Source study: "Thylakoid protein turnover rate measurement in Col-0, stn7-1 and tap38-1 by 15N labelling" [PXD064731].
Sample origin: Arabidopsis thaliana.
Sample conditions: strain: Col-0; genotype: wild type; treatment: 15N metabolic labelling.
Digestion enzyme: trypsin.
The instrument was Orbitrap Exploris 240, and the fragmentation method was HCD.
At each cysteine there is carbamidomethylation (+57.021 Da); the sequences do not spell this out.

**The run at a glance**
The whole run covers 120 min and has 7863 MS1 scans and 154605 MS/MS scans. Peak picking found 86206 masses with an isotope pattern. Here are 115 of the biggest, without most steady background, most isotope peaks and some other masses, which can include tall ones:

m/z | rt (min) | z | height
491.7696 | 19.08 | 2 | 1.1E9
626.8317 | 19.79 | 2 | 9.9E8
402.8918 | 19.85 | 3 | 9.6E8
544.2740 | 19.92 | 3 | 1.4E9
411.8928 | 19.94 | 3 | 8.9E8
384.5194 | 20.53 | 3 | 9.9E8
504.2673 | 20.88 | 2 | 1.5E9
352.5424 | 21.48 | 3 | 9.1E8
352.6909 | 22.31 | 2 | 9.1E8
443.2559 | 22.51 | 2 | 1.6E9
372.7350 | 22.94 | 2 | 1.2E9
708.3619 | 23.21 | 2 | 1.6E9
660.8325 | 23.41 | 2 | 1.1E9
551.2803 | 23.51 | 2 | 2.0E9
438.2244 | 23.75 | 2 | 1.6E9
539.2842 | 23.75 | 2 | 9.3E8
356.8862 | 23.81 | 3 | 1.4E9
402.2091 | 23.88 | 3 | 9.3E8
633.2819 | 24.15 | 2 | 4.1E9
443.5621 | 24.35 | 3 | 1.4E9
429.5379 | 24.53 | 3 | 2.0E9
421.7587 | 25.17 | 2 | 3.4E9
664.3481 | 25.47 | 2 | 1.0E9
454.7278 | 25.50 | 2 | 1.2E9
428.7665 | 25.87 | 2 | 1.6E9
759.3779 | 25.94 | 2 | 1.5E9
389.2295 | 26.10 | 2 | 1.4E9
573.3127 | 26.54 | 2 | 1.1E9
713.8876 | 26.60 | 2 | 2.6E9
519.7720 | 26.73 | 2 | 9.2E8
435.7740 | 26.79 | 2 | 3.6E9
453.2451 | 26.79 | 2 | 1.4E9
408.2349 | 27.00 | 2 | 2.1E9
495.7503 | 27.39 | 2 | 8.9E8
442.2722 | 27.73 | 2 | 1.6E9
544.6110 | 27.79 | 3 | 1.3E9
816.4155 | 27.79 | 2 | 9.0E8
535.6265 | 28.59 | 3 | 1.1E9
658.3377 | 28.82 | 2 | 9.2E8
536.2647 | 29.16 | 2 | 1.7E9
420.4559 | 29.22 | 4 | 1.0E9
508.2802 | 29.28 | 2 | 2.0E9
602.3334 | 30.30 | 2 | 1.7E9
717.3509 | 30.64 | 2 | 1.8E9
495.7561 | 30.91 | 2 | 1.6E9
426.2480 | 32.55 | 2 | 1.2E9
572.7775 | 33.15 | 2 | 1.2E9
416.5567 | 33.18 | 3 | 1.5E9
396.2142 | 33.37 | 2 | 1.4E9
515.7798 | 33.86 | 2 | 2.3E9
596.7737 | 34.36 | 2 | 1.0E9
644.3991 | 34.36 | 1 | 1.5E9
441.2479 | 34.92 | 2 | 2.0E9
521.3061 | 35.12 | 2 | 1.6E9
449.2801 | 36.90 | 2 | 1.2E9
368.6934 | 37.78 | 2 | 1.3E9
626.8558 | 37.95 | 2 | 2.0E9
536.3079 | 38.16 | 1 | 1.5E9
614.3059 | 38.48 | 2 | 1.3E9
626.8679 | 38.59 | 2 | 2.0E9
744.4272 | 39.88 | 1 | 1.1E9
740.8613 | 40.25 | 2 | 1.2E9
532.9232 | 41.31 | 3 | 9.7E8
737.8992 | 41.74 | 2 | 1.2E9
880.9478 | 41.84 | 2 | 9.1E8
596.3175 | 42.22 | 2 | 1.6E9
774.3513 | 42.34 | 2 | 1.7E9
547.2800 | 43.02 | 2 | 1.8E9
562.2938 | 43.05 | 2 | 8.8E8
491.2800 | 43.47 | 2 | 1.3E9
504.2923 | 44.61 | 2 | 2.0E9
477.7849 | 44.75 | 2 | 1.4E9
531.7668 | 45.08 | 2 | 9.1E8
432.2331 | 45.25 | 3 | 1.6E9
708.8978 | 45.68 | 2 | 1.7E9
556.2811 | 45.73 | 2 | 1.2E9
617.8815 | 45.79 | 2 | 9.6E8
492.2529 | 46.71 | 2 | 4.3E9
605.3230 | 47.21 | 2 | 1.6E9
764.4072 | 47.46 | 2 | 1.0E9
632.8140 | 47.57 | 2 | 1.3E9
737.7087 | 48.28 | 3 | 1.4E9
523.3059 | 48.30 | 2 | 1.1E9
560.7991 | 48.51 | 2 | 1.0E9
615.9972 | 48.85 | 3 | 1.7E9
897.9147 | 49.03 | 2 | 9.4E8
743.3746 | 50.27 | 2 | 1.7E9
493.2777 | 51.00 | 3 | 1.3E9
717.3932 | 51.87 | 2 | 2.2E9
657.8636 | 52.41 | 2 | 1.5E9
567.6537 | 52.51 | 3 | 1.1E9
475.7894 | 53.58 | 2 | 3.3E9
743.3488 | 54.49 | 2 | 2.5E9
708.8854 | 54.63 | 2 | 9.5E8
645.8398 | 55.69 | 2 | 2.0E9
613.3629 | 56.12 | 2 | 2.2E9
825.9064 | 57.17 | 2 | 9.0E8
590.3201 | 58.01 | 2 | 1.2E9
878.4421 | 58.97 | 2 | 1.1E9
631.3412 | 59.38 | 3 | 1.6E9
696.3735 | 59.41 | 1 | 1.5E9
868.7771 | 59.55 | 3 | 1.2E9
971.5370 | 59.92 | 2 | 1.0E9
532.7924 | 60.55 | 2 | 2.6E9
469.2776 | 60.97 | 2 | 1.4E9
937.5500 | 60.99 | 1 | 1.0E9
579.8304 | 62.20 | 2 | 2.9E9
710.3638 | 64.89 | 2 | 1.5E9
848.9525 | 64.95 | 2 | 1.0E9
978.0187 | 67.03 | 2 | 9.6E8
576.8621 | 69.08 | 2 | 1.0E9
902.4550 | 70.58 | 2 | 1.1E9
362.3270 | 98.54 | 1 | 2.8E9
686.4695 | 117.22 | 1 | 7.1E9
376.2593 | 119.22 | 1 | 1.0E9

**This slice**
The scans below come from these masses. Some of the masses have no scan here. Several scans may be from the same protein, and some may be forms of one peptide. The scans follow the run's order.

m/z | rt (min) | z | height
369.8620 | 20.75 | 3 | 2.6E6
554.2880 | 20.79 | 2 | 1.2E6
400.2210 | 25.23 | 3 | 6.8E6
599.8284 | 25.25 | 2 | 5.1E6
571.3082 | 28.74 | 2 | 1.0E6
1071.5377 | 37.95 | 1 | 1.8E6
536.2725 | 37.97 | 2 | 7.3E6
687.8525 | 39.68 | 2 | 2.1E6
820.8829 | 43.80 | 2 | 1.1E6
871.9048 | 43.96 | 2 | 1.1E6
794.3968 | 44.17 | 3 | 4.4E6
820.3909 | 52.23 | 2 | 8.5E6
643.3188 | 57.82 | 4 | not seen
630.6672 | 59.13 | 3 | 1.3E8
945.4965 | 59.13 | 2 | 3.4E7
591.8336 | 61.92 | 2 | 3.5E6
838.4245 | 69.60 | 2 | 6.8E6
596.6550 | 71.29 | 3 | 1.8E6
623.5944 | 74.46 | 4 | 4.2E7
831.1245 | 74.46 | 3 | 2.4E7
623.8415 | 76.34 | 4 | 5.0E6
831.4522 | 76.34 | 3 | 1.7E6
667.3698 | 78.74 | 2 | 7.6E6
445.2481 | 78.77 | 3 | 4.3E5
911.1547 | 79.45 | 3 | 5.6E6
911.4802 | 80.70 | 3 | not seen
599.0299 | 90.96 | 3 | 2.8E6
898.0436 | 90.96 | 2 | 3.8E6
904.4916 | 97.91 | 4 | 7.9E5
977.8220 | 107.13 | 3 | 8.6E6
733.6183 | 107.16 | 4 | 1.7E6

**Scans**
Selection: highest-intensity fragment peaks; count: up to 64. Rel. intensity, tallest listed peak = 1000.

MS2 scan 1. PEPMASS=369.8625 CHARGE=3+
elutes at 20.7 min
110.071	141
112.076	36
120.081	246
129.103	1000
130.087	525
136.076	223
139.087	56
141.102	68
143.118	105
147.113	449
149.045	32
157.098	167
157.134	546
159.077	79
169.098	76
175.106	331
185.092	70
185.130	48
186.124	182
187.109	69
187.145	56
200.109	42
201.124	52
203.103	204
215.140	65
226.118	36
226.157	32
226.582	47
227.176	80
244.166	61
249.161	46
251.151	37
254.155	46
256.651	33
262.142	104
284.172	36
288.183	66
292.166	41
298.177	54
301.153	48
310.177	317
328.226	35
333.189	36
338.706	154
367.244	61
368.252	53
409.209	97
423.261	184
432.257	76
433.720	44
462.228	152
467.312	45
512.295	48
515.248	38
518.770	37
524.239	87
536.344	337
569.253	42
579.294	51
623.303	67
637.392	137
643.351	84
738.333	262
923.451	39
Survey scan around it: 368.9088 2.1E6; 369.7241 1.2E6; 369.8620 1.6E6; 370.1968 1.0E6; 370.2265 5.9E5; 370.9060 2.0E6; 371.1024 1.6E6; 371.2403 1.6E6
First choice: ALGKDVDFDK 99%
Assignments: [(147.113, "y1"), (262.142, "y2"), (409.209, "y3"), (524.239, "y4"), (623.303, "y5"), (738.333, "y6"), (433.720, "y7²⁺"), (923.451, "y8"), (462.228, "y8²⁺"), (518.770, "y9²⁺"), (185.130, "b2"), (129.103, "y1-H2O"), (130.087, "y1-NH3"), (157.134, "a2"), (301.153, "internal GKD"), (120.081, "immonium F")]

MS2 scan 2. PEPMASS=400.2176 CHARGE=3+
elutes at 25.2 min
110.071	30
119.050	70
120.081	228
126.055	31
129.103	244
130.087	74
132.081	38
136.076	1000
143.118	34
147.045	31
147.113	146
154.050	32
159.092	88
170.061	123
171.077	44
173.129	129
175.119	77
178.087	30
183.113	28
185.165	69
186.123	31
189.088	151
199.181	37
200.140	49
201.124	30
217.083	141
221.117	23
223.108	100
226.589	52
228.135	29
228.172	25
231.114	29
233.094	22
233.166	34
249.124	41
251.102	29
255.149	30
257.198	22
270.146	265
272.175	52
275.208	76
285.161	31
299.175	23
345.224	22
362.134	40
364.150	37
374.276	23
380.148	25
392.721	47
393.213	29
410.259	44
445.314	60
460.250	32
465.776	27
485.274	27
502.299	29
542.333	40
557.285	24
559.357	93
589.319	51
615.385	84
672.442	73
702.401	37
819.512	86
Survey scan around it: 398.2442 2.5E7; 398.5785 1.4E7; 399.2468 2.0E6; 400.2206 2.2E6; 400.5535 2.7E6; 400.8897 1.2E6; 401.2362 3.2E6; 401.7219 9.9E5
First choice: YSEFLNAVKK 90%
Assignments: [(147.113, "y1"), (275.208, "y2"), (374.276, "y3"), (445.314, "y4"), (559.357, "y5"), (672.442, "y6"), (819.512, "y7"), (410.259, "y7²⁺"), (251.102, "b2"), (380.148, "b3"), (129.103, "y1-H2O"), (130.087, "y1-NH3"), (257.198, "y2-H2O"), (542.333, "y5-NH3"), (465.776, "y8-H2O²⁺"), (233.094, "b2-H2O"), (362.134, "b3-H2O"), (223.108, "a2"), (189.088, "internal SE-CO"), (200.140, "internal LN-CO"), (217.083, "internal SE"), (228.135, "internal LN"), (228.172, "internal VK"), (299.175, "internal LNA"), (364.150, "internal SEF"), (120.081, "immonium F"), (136.076, "immonium Y")]

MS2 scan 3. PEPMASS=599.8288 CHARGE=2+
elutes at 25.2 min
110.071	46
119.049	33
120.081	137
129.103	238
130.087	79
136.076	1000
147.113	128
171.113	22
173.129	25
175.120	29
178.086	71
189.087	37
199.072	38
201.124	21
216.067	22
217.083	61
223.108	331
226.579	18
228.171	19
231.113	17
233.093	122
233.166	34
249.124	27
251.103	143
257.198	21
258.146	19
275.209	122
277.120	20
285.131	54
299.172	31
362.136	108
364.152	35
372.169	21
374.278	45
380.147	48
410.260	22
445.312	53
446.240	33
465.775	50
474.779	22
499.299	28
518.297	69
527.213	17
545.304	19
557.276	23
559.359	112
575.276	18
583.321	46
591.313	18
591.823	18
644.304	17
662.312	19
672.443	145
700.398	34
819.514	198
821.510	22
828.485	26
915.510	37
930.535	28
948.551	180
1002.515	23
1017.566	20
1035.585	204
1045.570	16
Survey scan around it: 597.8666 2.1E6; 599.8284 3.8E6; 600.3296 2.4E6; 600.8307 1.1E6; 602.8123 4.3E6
The same neutral mass as scan 2, in a different charge state and at about the same time. Shared peaks include that scan's y1, y2, y3, y4, y5, y6, y7 and y7²⁺.
First choice: YSEFLNAVKK 99%
Assignments: [(147.113, "y1"), (275.209, "y2"), (374.278, "y3"), (445.312, "y4"), (559.359, "y5"), (672.443, "y6"), (819.514, "y7"), (410.260, "y7²⁺"), (948.551, "y8"), (474.779, "y8²⁺"), (1035.585, "y9"), (518.297, "y9²⁺"), (251.103, "b2"), (380.147, "b3"), (527.213, "b4"), (129.103, "y1-H2O"), (130.087, "y1-NH3"), (257.198, "y2-H2O"), (930.535, "y8-H2O"), (465.775, "y8-H2O²⁺"), (1017.566, "y9-H2O"), (233.093, "b2-H2O"), (362.136, "b3-H2O"), (223.108, "a2"), (591.313, "prec-NH3²⁺"), (171.113, "internal AV"), (189.087, "internal SE-CO"), (199.072, "internal SE-H2O"), (217.083, "internal SE"), (228.171, "internal VK"), (249.124, "internal EF-CO"), (277.120, "internal EF"), (299.172, "internal LNA"), (364.152, "internal SEF"), (446.240, "internal FLNA"), (120.081, "immonium F"), (136.076, "immonium Y")]

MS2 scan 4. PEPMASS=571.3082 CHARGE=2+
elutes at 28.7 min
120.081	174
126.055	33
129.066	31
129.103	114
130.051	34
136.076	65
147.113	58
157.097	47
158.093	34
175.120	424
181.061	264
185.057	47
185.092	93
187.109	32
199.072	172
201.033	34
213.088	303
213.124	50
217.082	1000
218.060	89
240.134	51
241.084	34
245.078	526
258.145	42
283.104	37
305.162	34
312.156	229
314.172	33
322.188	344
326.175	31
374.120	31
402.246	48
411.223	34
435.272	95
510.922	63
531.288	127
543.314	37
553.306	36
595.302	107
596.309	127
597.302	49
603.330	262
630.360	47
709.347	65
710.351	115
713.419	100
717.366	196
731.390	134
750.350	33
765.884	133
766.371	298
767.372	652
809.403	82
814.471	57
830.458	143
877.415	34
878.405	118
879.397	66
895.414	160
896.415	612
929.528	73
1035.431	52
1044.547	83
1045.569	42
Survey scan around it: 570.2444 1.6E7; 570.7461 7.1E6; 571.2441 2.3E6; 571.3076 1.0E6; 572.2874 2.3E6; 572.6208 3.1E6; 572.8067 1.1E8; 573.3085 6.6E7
First choice: PDVVQPMTVR 99%
Assignments: [(175.120, "y1"), (603.330, "y5"), (731.390, "y6"), (830.458, "y7"), (929.528, "y8"), (1044.547, "y9"), (213.088, "b2"), (312.156, "b3"), (411.223, "b4"), (767.372, "b7"), (158.093, "y1-NH3"), (750.350, "b7-NH3"), (185.092, "a2"), (314.172, "internal DVV")]

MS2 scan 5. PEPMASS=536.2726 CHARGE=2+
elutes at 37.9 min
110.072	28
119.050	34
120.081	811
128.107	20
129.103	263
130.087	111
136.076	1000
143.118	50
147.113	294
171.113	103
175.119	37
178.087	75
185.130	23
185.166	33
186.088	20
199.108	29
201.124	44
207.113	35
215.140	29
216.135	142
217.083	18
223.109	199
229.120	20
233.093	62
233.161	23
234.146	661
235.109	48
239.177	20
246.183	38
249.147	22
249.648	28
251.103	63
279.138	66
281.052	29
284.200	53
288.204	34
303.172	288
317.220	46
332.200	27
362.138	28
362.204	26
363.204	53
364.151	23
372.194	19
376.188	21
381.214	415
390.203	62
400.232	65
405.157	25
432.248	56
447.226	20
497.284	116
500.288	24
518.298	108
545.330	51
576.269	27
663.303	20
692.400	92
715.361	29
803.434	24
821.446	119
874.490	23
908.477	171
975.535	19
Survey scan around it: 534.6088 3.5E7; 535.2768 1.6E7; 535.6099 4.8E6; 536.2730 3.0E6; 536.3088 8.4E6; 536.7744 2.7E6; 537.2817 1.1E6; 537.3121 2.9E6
Compared with scan 2, the neutral mass is about 127.10 Da lighter. The peaks in common include that scan's b2 and y1. Moved by the same mass: that scan's y5 to 432.248 (y4 here), y6 to 545.330 (y5 here), y7 to 692.400 (y6 here).
First choice: YSEFLN[Deamidated]AVK 99%
Assignments: [(147.113, "y1"), (246.183, "y2"), (317.220, "y3"), (432.248, "y4"), (545.330, "y5"), (692.400, "y6"), (821.446, "y7"), (908.477, "y8"), (251.103, "b2"), (129.103, "y1-H2O"), (130.087, "y1-NH3"), (803.434, "y7-H2O"), (233.093, "b2-H2O"), (362.138, "b3-H2O"), (223.109, "a2"), (143.118, "internal AV-CO"), (171.113, "internal AV"), (201.124, "internal LN[Deamidated]-CO"), (217.083, "internal SE"), (229.120, "internal LN[Deamidated]"), (364.151, "internal SEF"), (372.194, "internal EFL-H2O"), (376.188, "internal FLN[Deamidated]"), (390.203, "internal EFL"), (447.226, "internal FLN[Deamidated]A"), (120.081, "immonium F"), (136.076, "immonium Y")]

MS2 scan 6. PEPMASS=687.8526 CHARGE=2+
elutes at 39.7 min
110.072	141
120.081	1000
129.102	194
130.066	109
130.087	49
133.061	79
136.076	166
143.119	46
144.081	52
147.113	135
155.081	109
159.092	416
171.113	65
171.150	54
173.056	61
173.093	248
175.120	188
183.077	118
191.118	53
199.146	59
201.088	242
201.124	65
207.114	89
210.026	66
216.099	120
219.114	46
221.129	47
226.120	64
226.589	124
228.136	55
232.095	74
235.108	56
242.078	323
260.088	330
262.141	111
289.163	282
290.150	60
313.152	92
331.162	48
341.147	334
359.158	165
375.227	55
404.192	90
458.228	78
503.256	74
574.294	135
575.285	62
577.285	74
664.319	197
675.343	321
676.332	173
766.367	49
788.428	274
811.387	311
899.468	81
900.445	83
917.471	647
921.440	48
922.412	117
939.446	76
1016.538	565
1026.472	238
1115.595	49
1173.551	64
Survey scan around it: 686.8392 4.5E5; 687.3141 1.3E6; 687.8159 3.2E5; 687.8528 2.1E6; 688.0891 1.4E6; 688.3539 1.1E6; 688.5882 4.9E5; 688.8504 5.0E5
First choice: DGSVVQ[Deamidated]LTAVDNR 99%
Assignments: [(175.120, "y1"), (289.163, "y2"), (404.192, "y3"), (503.256, "y4"), (574.294, "y5"), (675.343, "y6"), (788.428, "y7"), (917.471, "y8"), (1016.538, "y9"), (173.056, "b2"), (260.088, "b3"), (359.158, "b4"), (458.228, "b5"), (899.468, "y8-H2O"), (900.445, "y8-NH3"), (242.078, "b3-H2O"), (341.147, "b4-H2O"), (232.095, "a3"), (331.162, "a4"), (143.119, "internal AV-CO"), (155.081, "internal TA-H2O"), (171.113, "internal AV"), (171.150, "internal VV-CO"), (173.093, "internal TA"), (199.146, "internal VV")]

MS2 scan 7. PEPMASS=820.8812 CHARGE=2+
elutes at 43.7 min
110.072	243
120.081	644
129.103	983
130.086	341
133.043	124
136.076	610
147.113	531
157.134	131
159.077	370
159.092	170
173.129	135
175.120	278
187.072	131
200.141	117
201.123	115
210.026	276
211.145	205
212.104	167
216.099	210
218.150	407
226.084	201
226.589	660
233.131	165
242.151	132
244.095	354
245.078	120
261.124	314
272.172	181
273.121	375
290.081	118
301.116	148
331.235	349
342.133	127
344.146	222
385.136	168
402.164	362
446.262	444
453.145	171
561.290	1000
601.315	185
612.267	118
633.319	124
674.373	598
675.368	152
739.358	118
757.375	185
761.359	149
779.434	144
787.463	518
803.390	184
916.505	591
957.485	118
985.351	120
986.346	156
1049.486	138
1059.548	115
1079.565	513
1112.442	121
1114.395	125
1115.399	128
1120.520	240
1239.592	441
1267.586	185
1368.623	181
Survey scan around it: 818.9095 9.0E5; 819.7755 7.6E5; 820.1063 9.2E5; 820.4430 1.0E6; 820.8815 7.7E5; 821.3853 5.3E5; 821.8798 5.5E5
First choice: TGNECYELLN[Deamidated]DLAK 99%
Assignments: [(147.113, "y1"), (218.150, "y2"), (331.235, "y3"), (446.262, "y4"), (561.290, "y5"), (674.373, "y6"), (787.463, "y7"), (916.505, "y8"), (1079.565, "y9"), (1239.592, "y10"), (159.077, "b2"), (273.121, "b3"), (402.164, "b4"), (129.103, "y1-H2O"), (130.086, "y1-NH3"), (200.141, "y2-H2O"), (201.123, "y2-NH3"), (385.136, "b4-NH3"), (216.099, "internal NE-CO"), (226.084, "internal NE-H2O"), (244.095, "internal NE"), (290.081, "internal EC"), (301.116, "internal GNE"), (344.146, "internal LN[Deamidated]D"), (453.145, "internal ECY"), (133.043, "immonium C(cam)"), (136.076, "immonium Y")]

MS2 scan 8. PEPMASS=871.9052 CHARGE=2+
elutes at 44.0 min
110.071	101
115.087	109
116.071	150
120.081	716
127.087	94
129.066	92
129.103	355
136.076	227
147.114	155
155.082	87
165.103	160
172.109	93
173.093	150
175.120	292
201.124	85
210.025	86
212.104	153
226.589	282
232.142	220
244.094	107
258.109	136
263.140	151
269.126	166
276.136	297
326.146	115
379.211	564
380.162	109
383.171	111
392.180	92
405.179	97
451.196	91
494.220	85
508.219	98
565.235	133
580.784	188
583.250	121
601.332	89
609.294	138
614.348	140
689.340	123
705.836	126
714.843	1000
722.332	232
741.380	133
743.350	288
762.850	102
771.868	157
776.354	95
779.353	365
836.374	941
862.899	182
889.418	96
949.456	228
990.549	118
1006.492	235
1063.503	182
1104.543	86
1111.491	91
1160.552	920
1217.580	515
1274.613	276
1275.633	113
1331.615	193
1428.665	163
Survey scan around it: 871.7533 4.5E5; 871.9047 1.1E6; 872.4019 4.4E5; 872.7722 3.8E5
First choice: AQ[Deamidated]GGPGGGPGGLGGPMDFGR 98%
Assignments: [(175.120, "y1"), (232.142, "y2"), (379.211, "y3"), (722.332, "y6"), (779.353, "y7"), (836.374, "y8"), (949.456, "y9"), (1006.492, "y10"), (1063.503, "y11"), (1160.552, "y12"), (580.784, "y12²⁺"), (1217.580, "y13"), (609.294, "y13²⁺"), (1274.613, "y14"), (1331.615, "y15"), (1428.665, "y16"), (714.843, "y16²⁺"), (743.350, "y17²⁺"), (771.868, "y18²⁺"), (258.109, "b3"), (583.250, "b8"), (705.836, "y16-H2O²⁺"), (762.850, "y18-H2O²⁺"), (451.196, "b6-H2O"), (508.219, "b7-H2O"), (565.235, "b8-H2O"), (889.418, "b12-H2O"), (173.093, "a2"), (862.899, "prec-H2O²⁺"), (127.087, "internal GP-CO"), (155.082, "internal GP"), (212.104, "internal GGP"), (244.094, "internal Q[Deamidated]GG"), (269.126, "internal GGPG"), (120.081, "immonium F")]

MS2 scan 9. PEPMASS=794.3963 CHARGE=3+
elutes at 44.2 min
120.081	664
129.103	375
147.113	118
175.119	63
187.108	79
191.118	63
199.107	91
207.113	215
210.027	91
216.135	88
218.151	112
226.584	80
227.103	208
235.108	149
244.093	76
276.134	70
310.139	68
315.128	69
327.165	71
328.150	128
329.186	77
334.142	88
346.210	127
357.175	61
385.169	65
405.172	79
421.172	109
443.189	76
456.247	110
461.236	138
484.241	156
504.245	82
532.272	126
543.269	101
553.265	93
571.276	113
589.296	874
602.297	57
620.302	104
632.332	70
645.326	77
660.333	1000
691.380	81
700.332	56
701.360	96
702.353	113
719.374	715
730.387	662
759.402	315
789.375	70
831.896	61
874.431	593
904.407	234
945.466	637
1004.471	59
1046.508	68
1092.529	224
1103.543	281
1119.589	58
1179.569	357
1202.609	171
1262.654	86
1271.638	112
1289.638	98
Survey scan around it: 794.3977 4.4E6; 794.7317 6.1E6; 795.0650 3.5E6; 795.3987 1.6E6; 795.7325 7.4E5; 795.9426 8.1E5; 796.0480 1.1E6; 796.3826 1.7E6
First choice: SKFQEVPETGVSFADVAGADQAK 99%
Assignments: [(147.113, "y1"), (218.151, "y2"), (346.210, "y3"), (461.236, "y4"), (532.272, "y5"), (589.296, "y6"), (660.333, "y7"), (759.402, "y8"), (874.431, "y9"), (1092.529, "y11"), (1179.569, "y12"), (831.896, "y17²⁺"), (216.135, "b2"), (620.302, "b5"), (719.374, "b6"), (945.466, "b8"), (1046.508, "b9"), (1103.543, "b10"), (1202.609, "b11"), (1289.638, "b12"), (645.326, "b12²⁺"), (129.103, "y1-H2O"), (329.186, "y3-NH3"), (571.276, "y6-H2O"), (199.107, "b2-NH3"), (602.297, "b5-H2O"), (701.360, "b6-H2O"), (702.353, "b6-NH3"), (543.269, "b10-H2O²⁺"), (1271.638, "b12-H2O"), (691.380, "a6"), (187.108, "internal VS"), (207.113, "internal SF-CO"), (227.103, "internal PE"), (235.108, "internal SF"), (244.093, "internal DQ"), (276.134, "internal FQ"), (310.139, "internal PET-H2O"), (315.128, "internal ADQ"), (328.150, "internal PET"), (334.142, "internal FAD"), (421.172, "internal SFAD"), (484.241, "internal PETGV"), (504.245, "internal FQEV"), (120.081, "immonium F")]

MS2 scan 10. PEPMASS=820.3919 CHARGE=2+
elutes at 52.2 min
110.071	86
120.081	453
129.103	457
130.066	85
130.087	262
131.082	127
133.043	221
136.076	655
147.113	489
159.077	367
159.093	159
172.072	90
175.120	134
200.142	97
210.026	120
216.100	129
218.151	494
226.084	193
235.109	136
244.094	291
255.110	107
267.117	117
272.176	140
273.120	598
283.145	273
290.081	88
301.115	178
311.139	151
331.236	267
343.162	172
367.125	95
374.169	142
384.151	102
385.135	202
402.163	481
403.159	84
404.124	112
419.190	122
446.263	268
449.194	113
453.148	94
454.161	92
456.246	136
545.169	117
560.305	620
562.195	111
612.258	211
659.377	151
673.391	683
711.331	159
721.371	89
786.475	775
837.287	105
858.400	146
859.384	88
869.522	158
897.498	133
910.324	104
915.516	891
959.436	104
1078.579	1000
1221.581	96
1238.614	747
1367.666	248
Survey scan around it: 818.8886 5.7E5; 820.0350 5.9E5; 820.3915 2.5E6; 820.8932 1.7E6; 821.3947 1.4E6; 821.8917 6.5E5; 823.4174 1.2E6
Against scan 7, the neutral mass is about 0.98 Da lighter. Shared peaks include scan 7's b2, b3, b4, y1, y2, y3 and y4. Moved by the same mass: that scan's y5 to 560.305, y6 to 673.391, y7 to 786.475, y8 to 915.516, y9 to 1078.579.
First choice: TGNECYELLNDLAK 99%
Assignments: [(147.113, "y1"), (218.151, "y2"), (331.236, "y3"), (446.263, "y4"), (560.305, "y5"), (673.391, "y6"), (786.475, "y7"), (915.516, "y8"), (1078.579, "y9"), (1238.614, "y10"), (1367.666, "y11"), (159.077, "b2"), (273.120, "b3"), (402.163, "b4"), (562.195, "b5"), (129.103, "y1-H2O"), (130.087, "y1-NH3"), (200.142, "y2-H2O"), (1221.581, "y10-NH3"), (255.110, "b3-H2O"), (384.151, "b4-H2O"), (385.135, "b4-NH3"), (545.169, "b5-NH3"), (131.082, "a2"), (374.169, "a4"), (172.072, "internal GN"), (216.100, "internal NE-CO"), (226.084, "internal NE-H2O"), (244.094, "internal NE"), (290.081, "internal EC"), (301.115, "internal GNE"), (343.162, "internal LND"), (404.124, "internal NEC"), (453.148, "internal ECY"), (456.246, "internal LLND"), (133.043, "immonium C(cam)"), (136.076, "immonium Y")]

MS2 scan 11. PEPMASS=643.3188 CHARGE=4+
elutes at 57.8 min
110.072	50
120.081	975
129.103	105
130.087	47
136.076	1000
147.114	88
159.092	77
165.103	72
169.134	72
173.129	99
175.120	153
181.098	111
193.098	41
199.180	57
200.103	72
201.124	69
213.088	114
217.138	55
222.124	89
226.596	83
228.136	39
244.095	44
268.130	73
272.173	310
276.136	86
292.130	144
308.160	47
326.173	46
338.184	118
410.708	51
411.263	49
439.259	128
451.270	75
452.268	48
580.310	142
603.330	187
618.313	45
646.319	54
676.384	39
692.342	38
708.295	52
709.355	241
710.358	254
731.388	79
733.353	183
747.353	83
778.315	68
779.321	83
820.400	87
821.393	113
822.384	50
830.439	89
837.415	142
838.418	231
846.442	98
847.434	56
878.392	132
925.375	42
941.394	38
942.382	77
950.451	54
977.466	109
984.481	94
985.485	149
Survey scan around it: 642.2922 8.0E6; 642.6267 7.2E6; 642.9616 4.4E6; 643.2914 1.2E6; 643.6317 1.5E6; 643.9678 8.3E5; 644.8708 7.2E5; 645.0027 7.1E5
Relative to scan 4, the neutral mass is about 1428.64 Da heavier. The peaks in common include that scan's y1, y5 and y6.
First choice: AQEEMAHLLYGADPDVVQPMTVR 60%
Assignments: [(175.120, "y1"), (603.330, "y5"), (731.388, "y6"), (200.103, "b2"), (779.321, "b7-H2O"), (244.095, "internal GAD"), (292.130, "internal YGA"), (110.072, "immonium H"), (136.076, "immonium Y")]

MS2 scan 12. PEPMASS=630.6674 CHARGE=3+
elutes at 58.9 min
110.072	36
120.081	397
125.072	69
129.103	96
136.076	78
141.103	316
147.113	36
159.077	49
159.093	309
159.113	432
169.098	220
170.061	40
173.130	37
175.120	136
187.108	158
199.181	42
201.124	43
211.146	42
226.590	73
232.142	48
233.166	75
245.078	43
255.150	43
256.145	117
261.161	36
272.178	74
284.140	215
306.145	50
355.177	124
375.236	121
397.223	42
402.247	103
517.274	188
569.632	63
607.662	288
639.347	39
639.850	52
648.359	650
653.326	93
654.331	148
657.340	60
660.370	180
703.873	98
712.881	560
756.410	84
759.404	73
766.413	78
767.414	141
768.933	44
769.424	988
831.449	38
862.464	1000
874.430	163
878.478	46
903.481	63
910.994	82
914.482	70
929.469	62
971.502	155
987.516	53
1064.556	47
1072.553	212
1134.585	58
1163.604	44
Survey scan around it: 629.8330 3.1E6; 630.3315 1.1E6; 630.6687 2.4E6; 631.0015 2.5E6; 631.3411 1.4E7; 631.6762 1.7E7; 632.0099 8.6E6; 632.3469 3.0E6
First choice: SKAPCIVFIDEIDAVGR 90%
Assignments: [(175.120, "y1"), (232.142, "y2"), (402.247, "y4"), (517.274, "y5"), (759.404, "y7"), (874.430, "y8"), (987.516, "y9"), (1134.585, "y10"), (657.340, "b6"), (756.410, "b7"), (903.481, "b8"), (120.081, "immonium F")]

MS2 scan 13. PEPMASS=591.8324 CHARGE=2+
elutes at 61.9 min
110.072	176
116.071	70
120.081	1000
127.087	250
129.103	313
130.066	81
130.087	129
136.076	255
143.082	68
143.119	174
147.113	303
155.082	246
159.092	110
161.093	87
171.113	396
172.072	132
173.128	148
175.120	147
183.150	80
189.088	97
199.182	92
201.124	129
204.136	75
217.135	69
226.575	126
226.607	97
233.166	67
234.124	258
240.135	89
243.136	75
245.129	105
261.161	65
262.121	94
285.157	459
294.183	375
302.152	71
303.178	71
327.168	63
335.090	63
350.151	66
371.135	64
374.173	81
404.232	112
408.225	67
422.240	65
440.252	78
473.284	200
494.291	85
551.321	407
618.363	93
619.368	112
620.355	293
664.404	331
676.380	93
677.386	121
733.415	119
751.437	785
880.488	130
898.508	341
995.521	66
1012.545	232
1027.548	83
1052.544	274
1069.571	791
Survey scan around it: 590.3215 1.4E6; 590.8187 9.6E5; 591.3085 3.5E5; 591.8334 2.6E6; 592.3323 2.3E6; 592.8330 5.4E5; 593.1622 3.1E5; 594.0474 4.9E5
First choice: IGNFSLGSIFK 99%
Assignments: [(147.113, "y1"), (294.183, "y2"), (551.321, "y5"), (664.404, "y6"), (751.437, "y7"), (898.508, "y8"), (1012.545, "y9"), (1069.571, "y10"), (171.113, "b2"), (285.157, "b3"), (129.103, "y1-H2O"), (130.087, "y1-NH3"), (880.488, "y8-H2O"), (995.521, "y9-NH3"), (1052.544, "y10-NH3"), (143.119, "a2"), (172.072, "internal GN"), (173.128, "internal SL-CO"), (201.124, "internal SL"), (233.166, "internal IF-CO"), (234.124, "internal NF-CO"), (261.161, "internal IF"), (262.121, "internal NF"), (120.081, "immonium F")]

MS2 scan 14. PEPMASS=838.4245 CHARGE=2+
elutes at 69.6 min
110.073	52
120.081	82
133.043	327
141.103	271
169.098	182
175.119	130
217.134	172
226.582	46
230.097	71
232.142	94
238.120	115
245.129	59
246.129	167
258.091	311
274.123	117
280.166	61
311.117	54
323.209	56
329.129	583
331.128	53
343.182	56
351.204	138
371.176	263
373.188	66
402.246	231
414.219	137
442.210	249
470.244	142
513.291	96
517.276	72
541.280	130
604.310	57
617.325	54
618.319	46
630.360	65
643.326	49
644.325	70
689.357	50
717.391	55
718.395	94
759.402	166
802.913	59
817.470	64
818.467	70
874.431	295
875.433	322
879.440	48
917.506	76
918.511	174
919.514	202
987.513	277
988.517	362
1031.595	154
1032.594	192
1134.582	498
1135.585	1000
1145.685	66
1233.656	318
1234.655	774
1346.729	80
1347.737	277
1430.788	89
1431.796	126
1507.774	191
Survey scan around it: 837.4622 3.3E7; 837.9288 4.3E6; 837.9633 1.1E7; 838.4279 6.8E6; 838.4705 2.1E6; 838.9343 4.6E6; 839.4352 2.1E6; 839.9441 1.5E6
First choice: unassigned

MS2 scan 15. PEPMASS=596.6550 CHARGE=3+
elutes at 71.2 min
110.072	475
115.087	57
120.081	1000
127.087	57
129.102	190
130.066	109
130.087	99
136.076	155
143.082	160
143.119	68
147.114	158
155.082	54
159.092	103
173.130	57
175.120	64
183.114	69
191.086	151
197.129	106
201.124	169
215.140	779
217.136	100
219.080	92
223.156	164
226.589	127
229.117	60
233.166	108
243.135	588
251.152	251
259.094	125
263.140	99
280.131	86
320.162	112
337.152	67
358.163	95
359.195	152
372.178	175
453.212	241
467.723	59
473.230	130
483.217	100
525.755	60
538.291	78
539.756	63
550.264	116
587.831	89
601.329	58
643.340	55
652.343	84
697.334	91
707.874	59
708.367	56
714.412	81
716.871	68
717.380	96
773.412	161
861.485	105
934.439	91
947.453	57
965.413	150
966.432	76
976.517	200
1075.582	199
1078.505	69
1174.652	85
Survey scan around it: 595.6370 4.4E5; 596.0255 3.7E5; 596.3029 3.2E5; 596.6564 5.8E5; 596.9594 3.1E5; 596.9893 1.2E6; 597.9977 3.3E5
First choice: LELQ[Deamidated]EVVDFLKNPDK 98%
Assignments: [(147.114, "y1"), (359.195, "y3"), (473.230, "y4"), (601.329, "y5"), (714.412, "y6"), (861.485, "y7"), (976.517, "y8"), (1075.582, "y9"), (538.291, "y9²⁺"), (1174.652, "y10"), (587.831, "y10²⁺"), (652.343, "y11²⁺"), (716.871, "y12²⁺"), (773.412, "y13²⁺"), (243.135, "b2"), (129.102, "y1-H2O"), (130.087, "y1-NH3"), (643.340, "y11-H2O²⁺"), (707.874, "y12-H2O²⁺"), (708.367, "y12-NH3²⁺"), (215.140, "a2"), (201.124, "internal EV-CO"), (229.117, "internal EV"), (259.094, "internal Q[Deamidated]E"), (358.163, "internal Q[Deamidated]EV"), (372.178, "internal ELQ[Deamidated]"), (120.081, "immonium F")]

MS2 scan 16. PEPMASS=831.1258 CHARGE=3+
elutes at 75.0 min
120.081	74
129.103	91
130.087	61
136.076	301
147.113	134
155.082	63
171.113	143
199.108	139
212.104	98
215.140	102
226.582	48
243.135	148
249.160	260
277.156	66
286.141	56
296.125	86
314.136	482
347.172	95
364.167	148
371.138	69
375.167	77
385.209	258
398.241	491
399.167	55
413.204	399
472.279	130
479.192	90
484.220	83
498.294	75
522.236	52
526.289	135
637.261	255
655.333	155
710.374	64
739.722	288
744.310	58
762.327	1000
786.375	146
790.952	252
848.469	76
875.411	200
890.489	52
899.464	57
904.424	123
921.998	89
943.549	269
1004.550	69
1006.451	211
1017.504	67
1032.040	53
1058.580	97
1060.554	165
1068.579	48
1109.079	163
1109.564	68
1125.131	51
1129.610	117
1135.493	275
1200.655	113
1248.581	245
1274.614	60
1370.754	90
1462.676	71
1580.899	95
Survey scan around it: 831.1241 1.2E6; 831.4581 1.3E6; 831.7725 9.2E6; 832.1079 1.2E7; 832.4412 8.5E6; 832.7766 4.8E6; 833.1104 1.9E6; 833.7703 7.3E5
Compared with scan 15, the neutral mass is about 703.41 Da heavier. The peaks in common include scan 15's b2 and y1. Shifted by that mass, divided by the ion's charge: scan 15's y12²⁺ to 1068.579 (y19²⁺ here), y13²⁺ to 1125.131 (y20²⁺ here).
First choice: LELQEVVDFLKNPDKYTALGAK 90%
Assignments: [(147.113, "y1"), (890.489, "y16²⁺"), (1004.550, "y18²⁺"), (1068.579, "y19²⁺"), (1125.131, "y20²⁺"), (243.135, "b2"), (1109.079, "b19²⁺"), (129.103, "y1-H2O"), (130.087, "y1-NH3"), (215.140, "a2"), (120.081, "immonium F"), (136.076, "immonium Y")]
Likely interfering peptide: IYPGGYFDPLGLAADPEKLDTLK [z=3] - b2 277.156, y8 943.549, y9 1058.580, y10 1129.610, y11 1200.655, y13 1370.754, y15 1580.899

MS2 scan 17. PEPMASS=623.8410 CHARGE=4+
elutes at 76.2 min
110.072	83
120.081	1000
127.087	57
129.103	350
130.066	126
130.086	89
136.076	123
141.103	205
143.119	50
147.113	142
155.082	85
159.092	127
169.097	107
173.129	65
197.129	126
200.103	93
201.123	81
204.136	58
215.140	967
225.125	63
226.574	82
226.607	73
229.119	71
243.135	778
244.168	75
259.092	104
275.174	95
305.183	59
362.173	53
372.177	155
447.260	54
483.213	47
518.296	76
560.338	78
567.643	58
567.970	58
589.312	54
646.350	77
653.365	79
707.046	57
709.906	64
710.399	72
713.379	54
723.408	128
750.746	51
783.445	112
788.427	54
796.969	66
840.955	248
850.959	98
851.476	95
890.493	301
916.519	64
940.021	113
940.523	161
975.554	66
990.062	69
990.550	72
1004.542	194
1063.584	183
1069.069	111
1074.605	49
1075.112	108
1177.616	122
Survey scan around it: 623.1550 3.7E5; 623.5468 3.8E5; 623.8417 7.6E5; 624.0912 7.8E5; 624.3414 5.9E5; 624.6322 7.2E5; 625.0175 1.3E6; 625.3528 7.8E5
Compared with scan 16, this peptide measures about 0.98 Da heavier. The peaks in common include that scan's b2, y1, y16²⁺ and y18²⁺. Moved by the same mass, divided by the ion's charge: that scan's y19²⁺ to 1069.069.
First choice: LELQ[Deamidated]EVVDFLKNPDKYTALGAK 85%; else LELQEVVDFLKNPDKYTALGAK at M+1 10%
Assignments under the best match: [(147.113, "y1"), (275.174, "y3"), (560.338, "y6"), (723.408, "y7"), (1063.584, "y10"), (1177.616, "y11"), (589.312, "y11²⁺"), (653.365, "y12²⁺"), (709.906, "y13²⁺"), (783.445, "y14²⁺"), (840.955, "y15²⁺"), (890.493, "y16²⁺"), (940.021, "y17²⁺"), (1004.542, "y18²⁺"), (1069.069, "y19²⁺"), (750.746, "y20³⁺"), (243.135, "b2"), (713.379, "b6"), (129.103, "y1-H2O"), (130.086, "y1-NH3"), (201.123, "y2-NH3"), (225.125, "b2-H2O"), (215.140, "a2"), (229.119, "internal EV"), (259.092, "internal Q[Deamidated]E"), (362.173, "internal VDF"), (372.177, "internal ELQ[Deamidated]"), (120.081, "immonium F"), (136.076, "immonium Y"), (940.523, "y17²⁺+i")]

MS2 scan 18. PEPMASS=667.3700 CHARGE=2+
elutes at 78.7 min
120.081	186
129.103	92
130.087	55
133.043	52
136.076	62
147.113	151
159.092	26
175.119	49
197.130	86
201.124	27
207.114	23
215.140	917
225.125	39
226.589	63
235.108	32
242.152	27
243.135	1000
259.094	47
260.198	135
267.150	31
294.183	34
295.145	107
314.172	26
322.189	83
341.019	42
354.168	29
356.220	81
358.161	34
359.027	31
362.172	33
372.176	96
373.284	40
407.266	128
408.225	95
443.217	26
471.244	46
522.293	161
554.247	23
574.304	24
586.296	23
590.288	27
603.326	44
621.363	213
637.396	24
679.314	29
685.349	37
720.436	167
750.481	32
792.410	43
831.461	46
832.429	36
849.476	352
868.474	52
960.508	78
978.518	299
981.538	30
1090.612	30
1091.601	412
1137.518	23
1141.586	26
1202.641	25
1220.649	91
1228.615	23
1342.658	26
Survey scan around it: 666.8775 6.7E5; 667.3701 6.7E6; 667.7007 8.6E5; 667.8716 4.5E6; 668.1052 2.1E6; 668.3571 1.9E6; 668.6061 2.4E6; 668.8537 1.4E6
Compared with scan 15, this peptide measures about 454.22 Da lighter. Recurring here: that scan's b2 and y1. Shifted by that mass: that scan's y6 to 260.198 (y2 here), y7 to 407.266 (y3 here), y8 to 522.293 (y4 here), y9 to 621.363 (y5 here), y10 to 720.436 (y6 here).
First choice: LELQ[Deamidated]EVVDFLK 99%
Assignments: [(147.113, "y1"), (260.198, "y2"), (407.266, "y3"), (522.293, "y4"), (621.363, "y5"), (720.436, "y6"), (849.476, "y7"), (978.518, "y8"), (1091.601, "y9"), (1220.649, "y10"), (243.135, "b2"), (356.220, "b3"), (129.103, "y1-H2O"), (130.087, "y1-NH3"), (831.461, "y7-H2O"), (960.508, "y8-H2O"), (1202.641, "y10-H2O"), (225.125, "b2-H2O"), (215.140, "a2"), (259.094, "internal Q[Deamidated]E"), (314.172, "internal VVD"), (354.168, "internal ELQ[Deamidated]-H2O"), (358.161, "internal Q[Deamidated]EV"), (362.172, "internal VDF"), (372.176, "internal ELQ[Deamidated]"), (443.217, "internal EVVD"), (471.244, "internal LQ[Deamidated]EV"), (120.081, "immonium F")]

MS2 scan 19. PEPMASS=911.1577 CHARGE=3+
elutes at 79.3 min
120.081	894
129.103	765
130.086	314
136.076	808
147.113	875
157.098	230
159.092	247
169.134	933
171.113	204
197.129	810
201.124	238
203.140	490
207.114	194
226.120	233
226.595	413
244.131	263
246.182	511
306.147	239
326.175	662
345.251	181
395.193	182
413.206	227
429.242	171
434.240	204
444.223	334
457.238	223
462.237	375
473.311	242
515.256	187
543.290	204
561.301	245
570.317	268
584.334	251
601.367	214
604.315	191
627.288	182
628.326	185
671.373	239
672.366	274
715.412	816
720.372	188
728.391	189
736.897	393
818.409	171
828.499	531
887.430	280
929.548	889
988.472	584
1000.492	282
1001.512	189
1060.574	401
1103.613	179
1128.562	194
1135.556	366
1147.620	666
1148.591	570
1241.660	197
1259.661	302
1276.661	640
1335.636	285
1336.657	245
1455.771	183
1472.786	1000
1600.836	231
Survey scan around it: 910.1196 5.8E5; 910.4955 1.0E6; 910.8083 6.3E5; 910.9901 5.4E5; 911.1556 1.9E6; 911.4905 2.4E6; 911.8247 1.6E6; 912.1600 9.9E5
First choice: GVSFAVADASILGAPVESMTLNQQVVK 99%
Assignments: [(147.113, "y1"), (246.182, "y2"), (345.251, "y3"), (473.311, "y4"), (601.367, "y5"), (715.412, "y6"), (828.499, "y7"), (929.548, "y8"), (1060.574, "y9"), (1147.620, "y10"), (1276.661, "y11"), (1472.786, "y13"), (736.897, "y13²⁺"), (1600.836, "y15"), (157.098, "b2"), (244.131, "b3"), (462.237, "b5"), (561.301, "b6"), (818.409, "b9"), (1259.661, "b14"), (1455.771, "b16"), (130.086, "y1-NH3"), (584.334, "y5-NH3"), (728.391, "y13-NH3²⁺"), (226.120, "b3-H2O"), (444.223, "b5-H2O"), (543.290, "b6-H2O"), (887.430, "b10-H2O"), (1241.660, "b14-H2O"), (129.103, "a2"), (434.240, "a5"), (169.134, "internal PV-CO"), (171.113, "internal AV"), (197.129, "internal PV"), (201.124, "internal SI"), (306.147, "internal SFA"), (326.175, "internal PVE"), (413.206, "internal PVES"), (120.081, "immonium F")]

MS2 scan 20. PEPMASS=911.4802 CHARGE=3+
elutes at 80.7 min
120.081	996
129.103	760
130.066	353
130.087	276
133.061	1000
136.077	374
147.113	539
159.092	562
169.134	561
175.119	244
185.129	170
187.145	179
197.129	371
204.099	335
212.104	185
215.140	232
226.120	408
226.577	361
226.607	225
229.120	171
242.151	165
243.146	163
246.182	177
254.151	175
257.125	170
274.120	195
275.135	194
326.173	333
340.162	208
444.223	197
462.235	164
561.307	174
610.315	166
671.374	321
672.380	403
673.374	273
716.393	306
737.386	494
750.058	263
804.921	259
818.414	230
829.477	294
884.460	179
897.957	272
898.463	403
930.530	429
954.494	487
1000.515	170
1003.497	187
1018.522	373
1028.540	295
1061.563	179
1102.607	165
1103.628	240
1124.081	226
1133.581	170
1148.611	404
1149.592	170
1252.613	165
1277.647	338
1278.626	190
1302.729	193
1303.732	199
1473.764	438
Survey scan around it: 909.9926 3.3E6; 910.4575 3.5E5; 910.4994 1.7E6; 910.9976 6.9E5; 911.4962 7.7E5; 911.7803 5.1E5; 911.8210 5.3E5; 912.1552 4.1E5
First choice: GVSFAVADASILGAPVESMTLNQ[Deamidated]QVVK 35%; else GVSFAVADASILGAPVESMTLNQQ[Deamidated]VVK 35%; else GVSFAVADASILGAPVESMTLN[Deamidated]QQVVK 25%
Assignments under the best match: [(147.113, "y1"), (246.182, "y2"), (716.393, "y6"), (829.477, "y7"), (930.530, "y8"), (1061.563, "y9"), (1148.611, "y10"), (1277.647, "y11"), (1473.764, "y13"), (737.386, "y13²⁺"), (462.235, "b5"), (561.307, "b6"), (818.414, "b9"), (1018.522, "b11"), (130.087, "y1-NH3"), (226.120, "b3-H2O"), (444.223, "b5-H2O"), (1000.515, "b11-H2O"), (129.103, "a2"), (242.151, "internal AVA"), (326.173, "internal PVE"), (120.081, "immonium F")]

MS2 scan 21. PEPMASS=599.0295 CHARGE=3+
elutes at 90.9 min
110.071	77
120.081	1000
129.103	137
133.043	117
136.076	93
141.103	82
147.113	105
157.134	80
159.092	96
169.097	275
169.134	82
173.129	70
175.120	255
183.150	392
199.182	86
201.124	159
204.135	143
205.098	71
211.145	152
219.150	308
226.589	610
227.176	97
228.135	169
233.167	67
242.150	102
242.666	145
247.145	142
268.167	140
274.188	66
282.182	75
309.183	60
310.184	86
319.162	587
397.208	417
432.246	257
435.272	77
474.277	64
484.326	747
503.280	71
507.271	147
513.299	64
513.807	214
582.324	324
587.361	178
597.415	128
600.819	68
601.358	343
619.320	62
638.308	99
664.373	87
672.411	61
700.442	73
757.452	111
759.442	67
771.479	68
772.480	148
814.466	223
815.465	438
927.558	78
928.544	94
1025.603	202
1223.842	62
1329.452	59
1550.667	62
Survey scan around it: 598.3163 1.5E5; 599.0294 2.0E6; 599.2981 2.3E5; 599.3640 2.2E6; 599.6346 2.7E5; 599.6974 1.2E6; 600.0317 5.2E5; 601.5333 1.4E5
First choice: FVVQLLAPLGCLPIVR 99%
Assignments: [(175.120, "y1"), (274.188, "y2"), (484.326, "y4"), (242.666, "y4²⁺"), (597.415, "y5"), (757.452, "y6"), (814.466, "y7"), (927.558, "y8"), (247.145, "b2"), (474.277, "b4"), (587.361, "b5"), (700.442, "b6"), (771.479, "b7"), (219.150, "a2"), (268.167, "internal PLG"), (282.182, "internal LAP"), (120.081, "immonium F"), (133.043, "immonium C(cam)")]

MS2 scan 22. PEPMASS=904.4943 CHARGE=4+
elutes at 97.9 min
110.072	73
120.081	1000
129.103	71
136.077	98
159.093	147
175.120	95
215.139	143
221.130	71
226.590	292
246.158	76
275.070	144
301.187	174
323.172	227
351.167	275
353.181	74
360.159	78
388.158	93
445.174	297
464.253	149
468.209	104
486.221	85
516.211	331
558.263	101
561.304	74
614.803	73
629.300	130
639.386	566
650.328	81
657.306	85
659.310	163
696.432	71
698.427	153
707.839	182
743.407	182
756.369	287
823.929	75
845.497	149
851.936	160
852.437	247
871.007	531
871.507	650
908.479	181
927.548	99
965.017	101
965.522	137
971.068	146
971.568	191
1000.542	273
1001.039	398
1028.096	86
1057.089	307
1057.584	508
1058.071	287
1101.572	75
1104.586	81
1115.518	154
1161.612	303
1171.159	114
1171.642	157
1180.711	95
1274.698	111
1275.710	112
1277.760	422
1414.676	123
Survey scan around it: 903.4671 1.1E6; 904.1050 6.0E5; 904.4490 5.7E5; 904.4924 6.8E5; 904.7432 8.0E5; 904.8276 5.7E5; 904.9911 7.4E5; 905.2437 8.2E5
First choice: FSDGHIVPDFIADFISIPN[Ammonia-loss]GVLPPVLKPGVDISR 35%
Assignments: [(175.120, "y1"), (743.407, "y7"), (871.507, "y8"), (1180.711, "y11"), (1277.760, "y12"), (639.386, "y12²⁺"), (871.007, "y17²⁺"), (927.548, "y18²⁺"), (971.068, "y19²⁺"), (657.306, "b6"), (756.369, "b7"), (1115.518, "b10"), (558.263, "b10²⁺"), (614.803, "b11²⁺"), (650.328, "b12²⁺"), (1414.676, "b13"), (707.839, "b13²⁺"), (351.167, "internal PN[Ammonia-loss]GV"), (360.159, "internal PDF"), (464.253, "internal PN[Ammonia-loss]GVL"), (561.304, "internal PN[Ammonia-loss]GVLP"), (659.310, "internal PDFIAD"), (110.072, "immonium H"), (120.081, "immonium F"), (971.568, "y19²⁺+i")]

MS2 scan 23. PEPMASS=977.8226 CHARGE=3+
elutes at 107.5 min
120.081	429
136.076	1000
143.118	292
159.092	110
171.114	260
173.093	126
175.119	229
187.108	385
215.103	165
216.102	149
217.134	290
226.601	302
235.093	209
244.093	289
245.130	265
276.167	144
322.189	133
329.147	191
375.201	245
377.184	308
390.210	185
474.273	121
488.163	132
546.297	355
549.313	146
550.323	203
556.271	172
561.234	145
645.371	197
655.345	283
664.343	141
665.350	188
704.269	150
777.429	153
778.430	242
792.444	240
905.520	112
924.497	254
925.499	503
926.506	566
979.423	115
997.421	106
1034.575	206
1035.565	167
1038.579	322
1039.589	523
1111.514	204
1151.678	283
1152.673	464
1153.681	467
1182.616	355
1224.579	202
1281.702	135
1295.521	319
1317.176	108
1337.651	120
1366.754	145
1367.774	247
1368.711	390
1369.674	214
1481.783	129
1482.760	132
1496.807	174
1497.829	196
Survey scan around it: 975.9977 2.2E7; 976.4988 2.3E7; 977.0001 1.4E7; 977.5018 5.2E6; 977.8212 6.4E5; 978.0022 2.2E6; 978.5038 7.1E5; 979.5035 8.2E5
First choice: AVAGEAGVPFFSCAASEFVELFVGVGASR 90%
Assignments: [(175.119, "y1"), (390.210, "y4"), (546.297, "y6"), (645.371, "y7"), (792.444, "y8"), (905.520, "y9"), (1034.575, "y10"), (171.114, "b2"), (556.271, "b7"), (655.345, "b8"), (143.118, "a2"), (120.081, "immonium F")]

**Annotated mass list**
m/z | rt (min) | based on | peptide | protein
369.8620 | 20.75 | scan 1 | ALGKDVDFDK | FTSH1
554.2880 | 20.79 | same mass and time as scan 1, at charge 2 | ALGKDVDFDK | FTSH1
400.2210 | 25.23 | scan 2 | YSEFLNAVKK | FTSH1 (or a close relative)
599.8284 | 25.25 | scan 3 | YSEFLNAVKK | FTSH1 (or a close relative)
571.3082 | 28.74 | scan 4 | PDVVQPMTVR | ESM1
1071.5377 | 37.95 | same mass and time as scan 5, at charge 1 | YSEFLN[Deamidated]AVK | FTSH1 (or a close relative)
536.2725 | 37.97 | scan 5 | YSEFLN[Deamidated]AVK | FTSH1 (or a close relative)
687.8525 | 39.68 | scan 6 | DGSVVQ[Deamidated]LTAVDNR | FTSH1
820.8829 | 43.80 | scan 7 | TGNECYELLN[Deamidated]DLAK | ESM1
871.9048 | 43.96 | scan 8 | AQ[Deamidated]GGPGGGPGGLGGPMDFGR | FTSH1
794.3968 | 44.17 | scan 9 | SKFQEVPETGVSFADVAGADQAK | FTSH1
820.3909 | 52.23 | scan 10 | TGNECYELLNDLAK | ESM1
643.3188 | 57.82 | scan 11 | AQEEMAHLLYGADPDVVQPMTVR (uncertain) | ESM1, if the peptide is right
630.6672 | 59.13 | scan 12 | SKAPCIVFIDEIDAVGR | FTSH1 (or a close relative)
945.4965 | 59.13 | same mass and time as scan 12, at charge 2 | SKAPCIVFIDEIDAVGR | FTSH1 (or a close relative)
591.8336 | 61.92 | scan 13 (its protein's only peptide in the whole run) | IGNFSLGSIFK | At1g22630/F12K8_2 (Q9SKA5) (rests on one peptide)
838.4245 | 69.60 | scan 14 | not assigned | -
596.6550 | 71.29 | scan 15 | LELQ[Deamidated]EVVDFLKNPDK | FTSH1 (or a close relative)
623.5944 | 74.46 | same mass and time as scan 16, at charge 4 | LELQEVVDFLKNPDKYTALGAK | FTSH1 (or a close relative)
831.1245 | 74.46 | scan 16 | LELQEVVDFLKNPDKYTALGAK | FTSH1 (or a close relative)
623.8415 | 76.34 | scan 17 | LELQ[Deamidated]EVVDFLKNPDKYTALGAK | FTSH1 (or a close relative)
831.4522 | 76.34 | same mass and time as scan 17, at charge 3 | LELQ[Deamidated]EVVDFLKNPDKYTALGAK | FTSH1 (or a close relative)
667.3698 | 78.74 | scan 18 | LELQ[Deamidated]EVVDFLK | FTSH1 (or a close relative)
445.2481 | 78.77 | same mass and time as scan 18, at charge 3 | LELQ[Deamidated]EVVDFLK | FTSH1 (or a close relative)
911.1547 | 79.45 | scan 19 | GVSFAVADASILGAPVESMTLNQQVVK | ESM1
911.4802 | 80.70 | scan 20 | GVSFAVADASILGAPVESMTLNQ[Deamidated]QVVK (site uncertain) | ESM1
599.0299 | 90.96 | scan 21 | FVVQLLAPLGCLPIVR | ESM1
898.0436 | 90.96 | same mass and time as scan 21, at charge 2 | FVVQLLAPLGCLPIVR | ESM1
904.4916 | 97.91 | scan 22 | FSDGHIVPDFIADFISIPN[Ammonia-loss]GVLPPVLKPGVDISR (only a guess) | ESM1, if the peptide is right
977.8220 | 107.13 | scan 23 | AVAGEAGVPFFSCAASEFVELFVGVGASR | FTSH1 (or a close relative)
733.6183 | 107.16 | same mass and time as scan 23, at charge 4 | AVAGEAGVPFFSCAASEFVELFVGVGASR | FTSH1 (or a close relative)

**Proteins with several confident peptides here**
- Scans 1, 2, 3, 5, 6, 8, 9, 12, 15, 16, 17, 18 and 23: 11 peptides of ATP-dependent zinc metalloprotease FTSH 1, chloroplastic (FTSH1, Q39102). These scans cover residues 136-145, 156-168, 227-246, 249-293, 314-342, 352-368 and 449-458 of its 716 residues. 7 of the peptides could also come from a close relative.
- Scans 4, 7, 10, 19, 20 and 21: 4 peptides of GDSL esterase/lipase ESM1 (ESM1, Q9LJG3). These scans cover residues 111-137, 205-220, 225-238 and 345-354 of its 392 residues. Scans 11 and 22 may belong here too.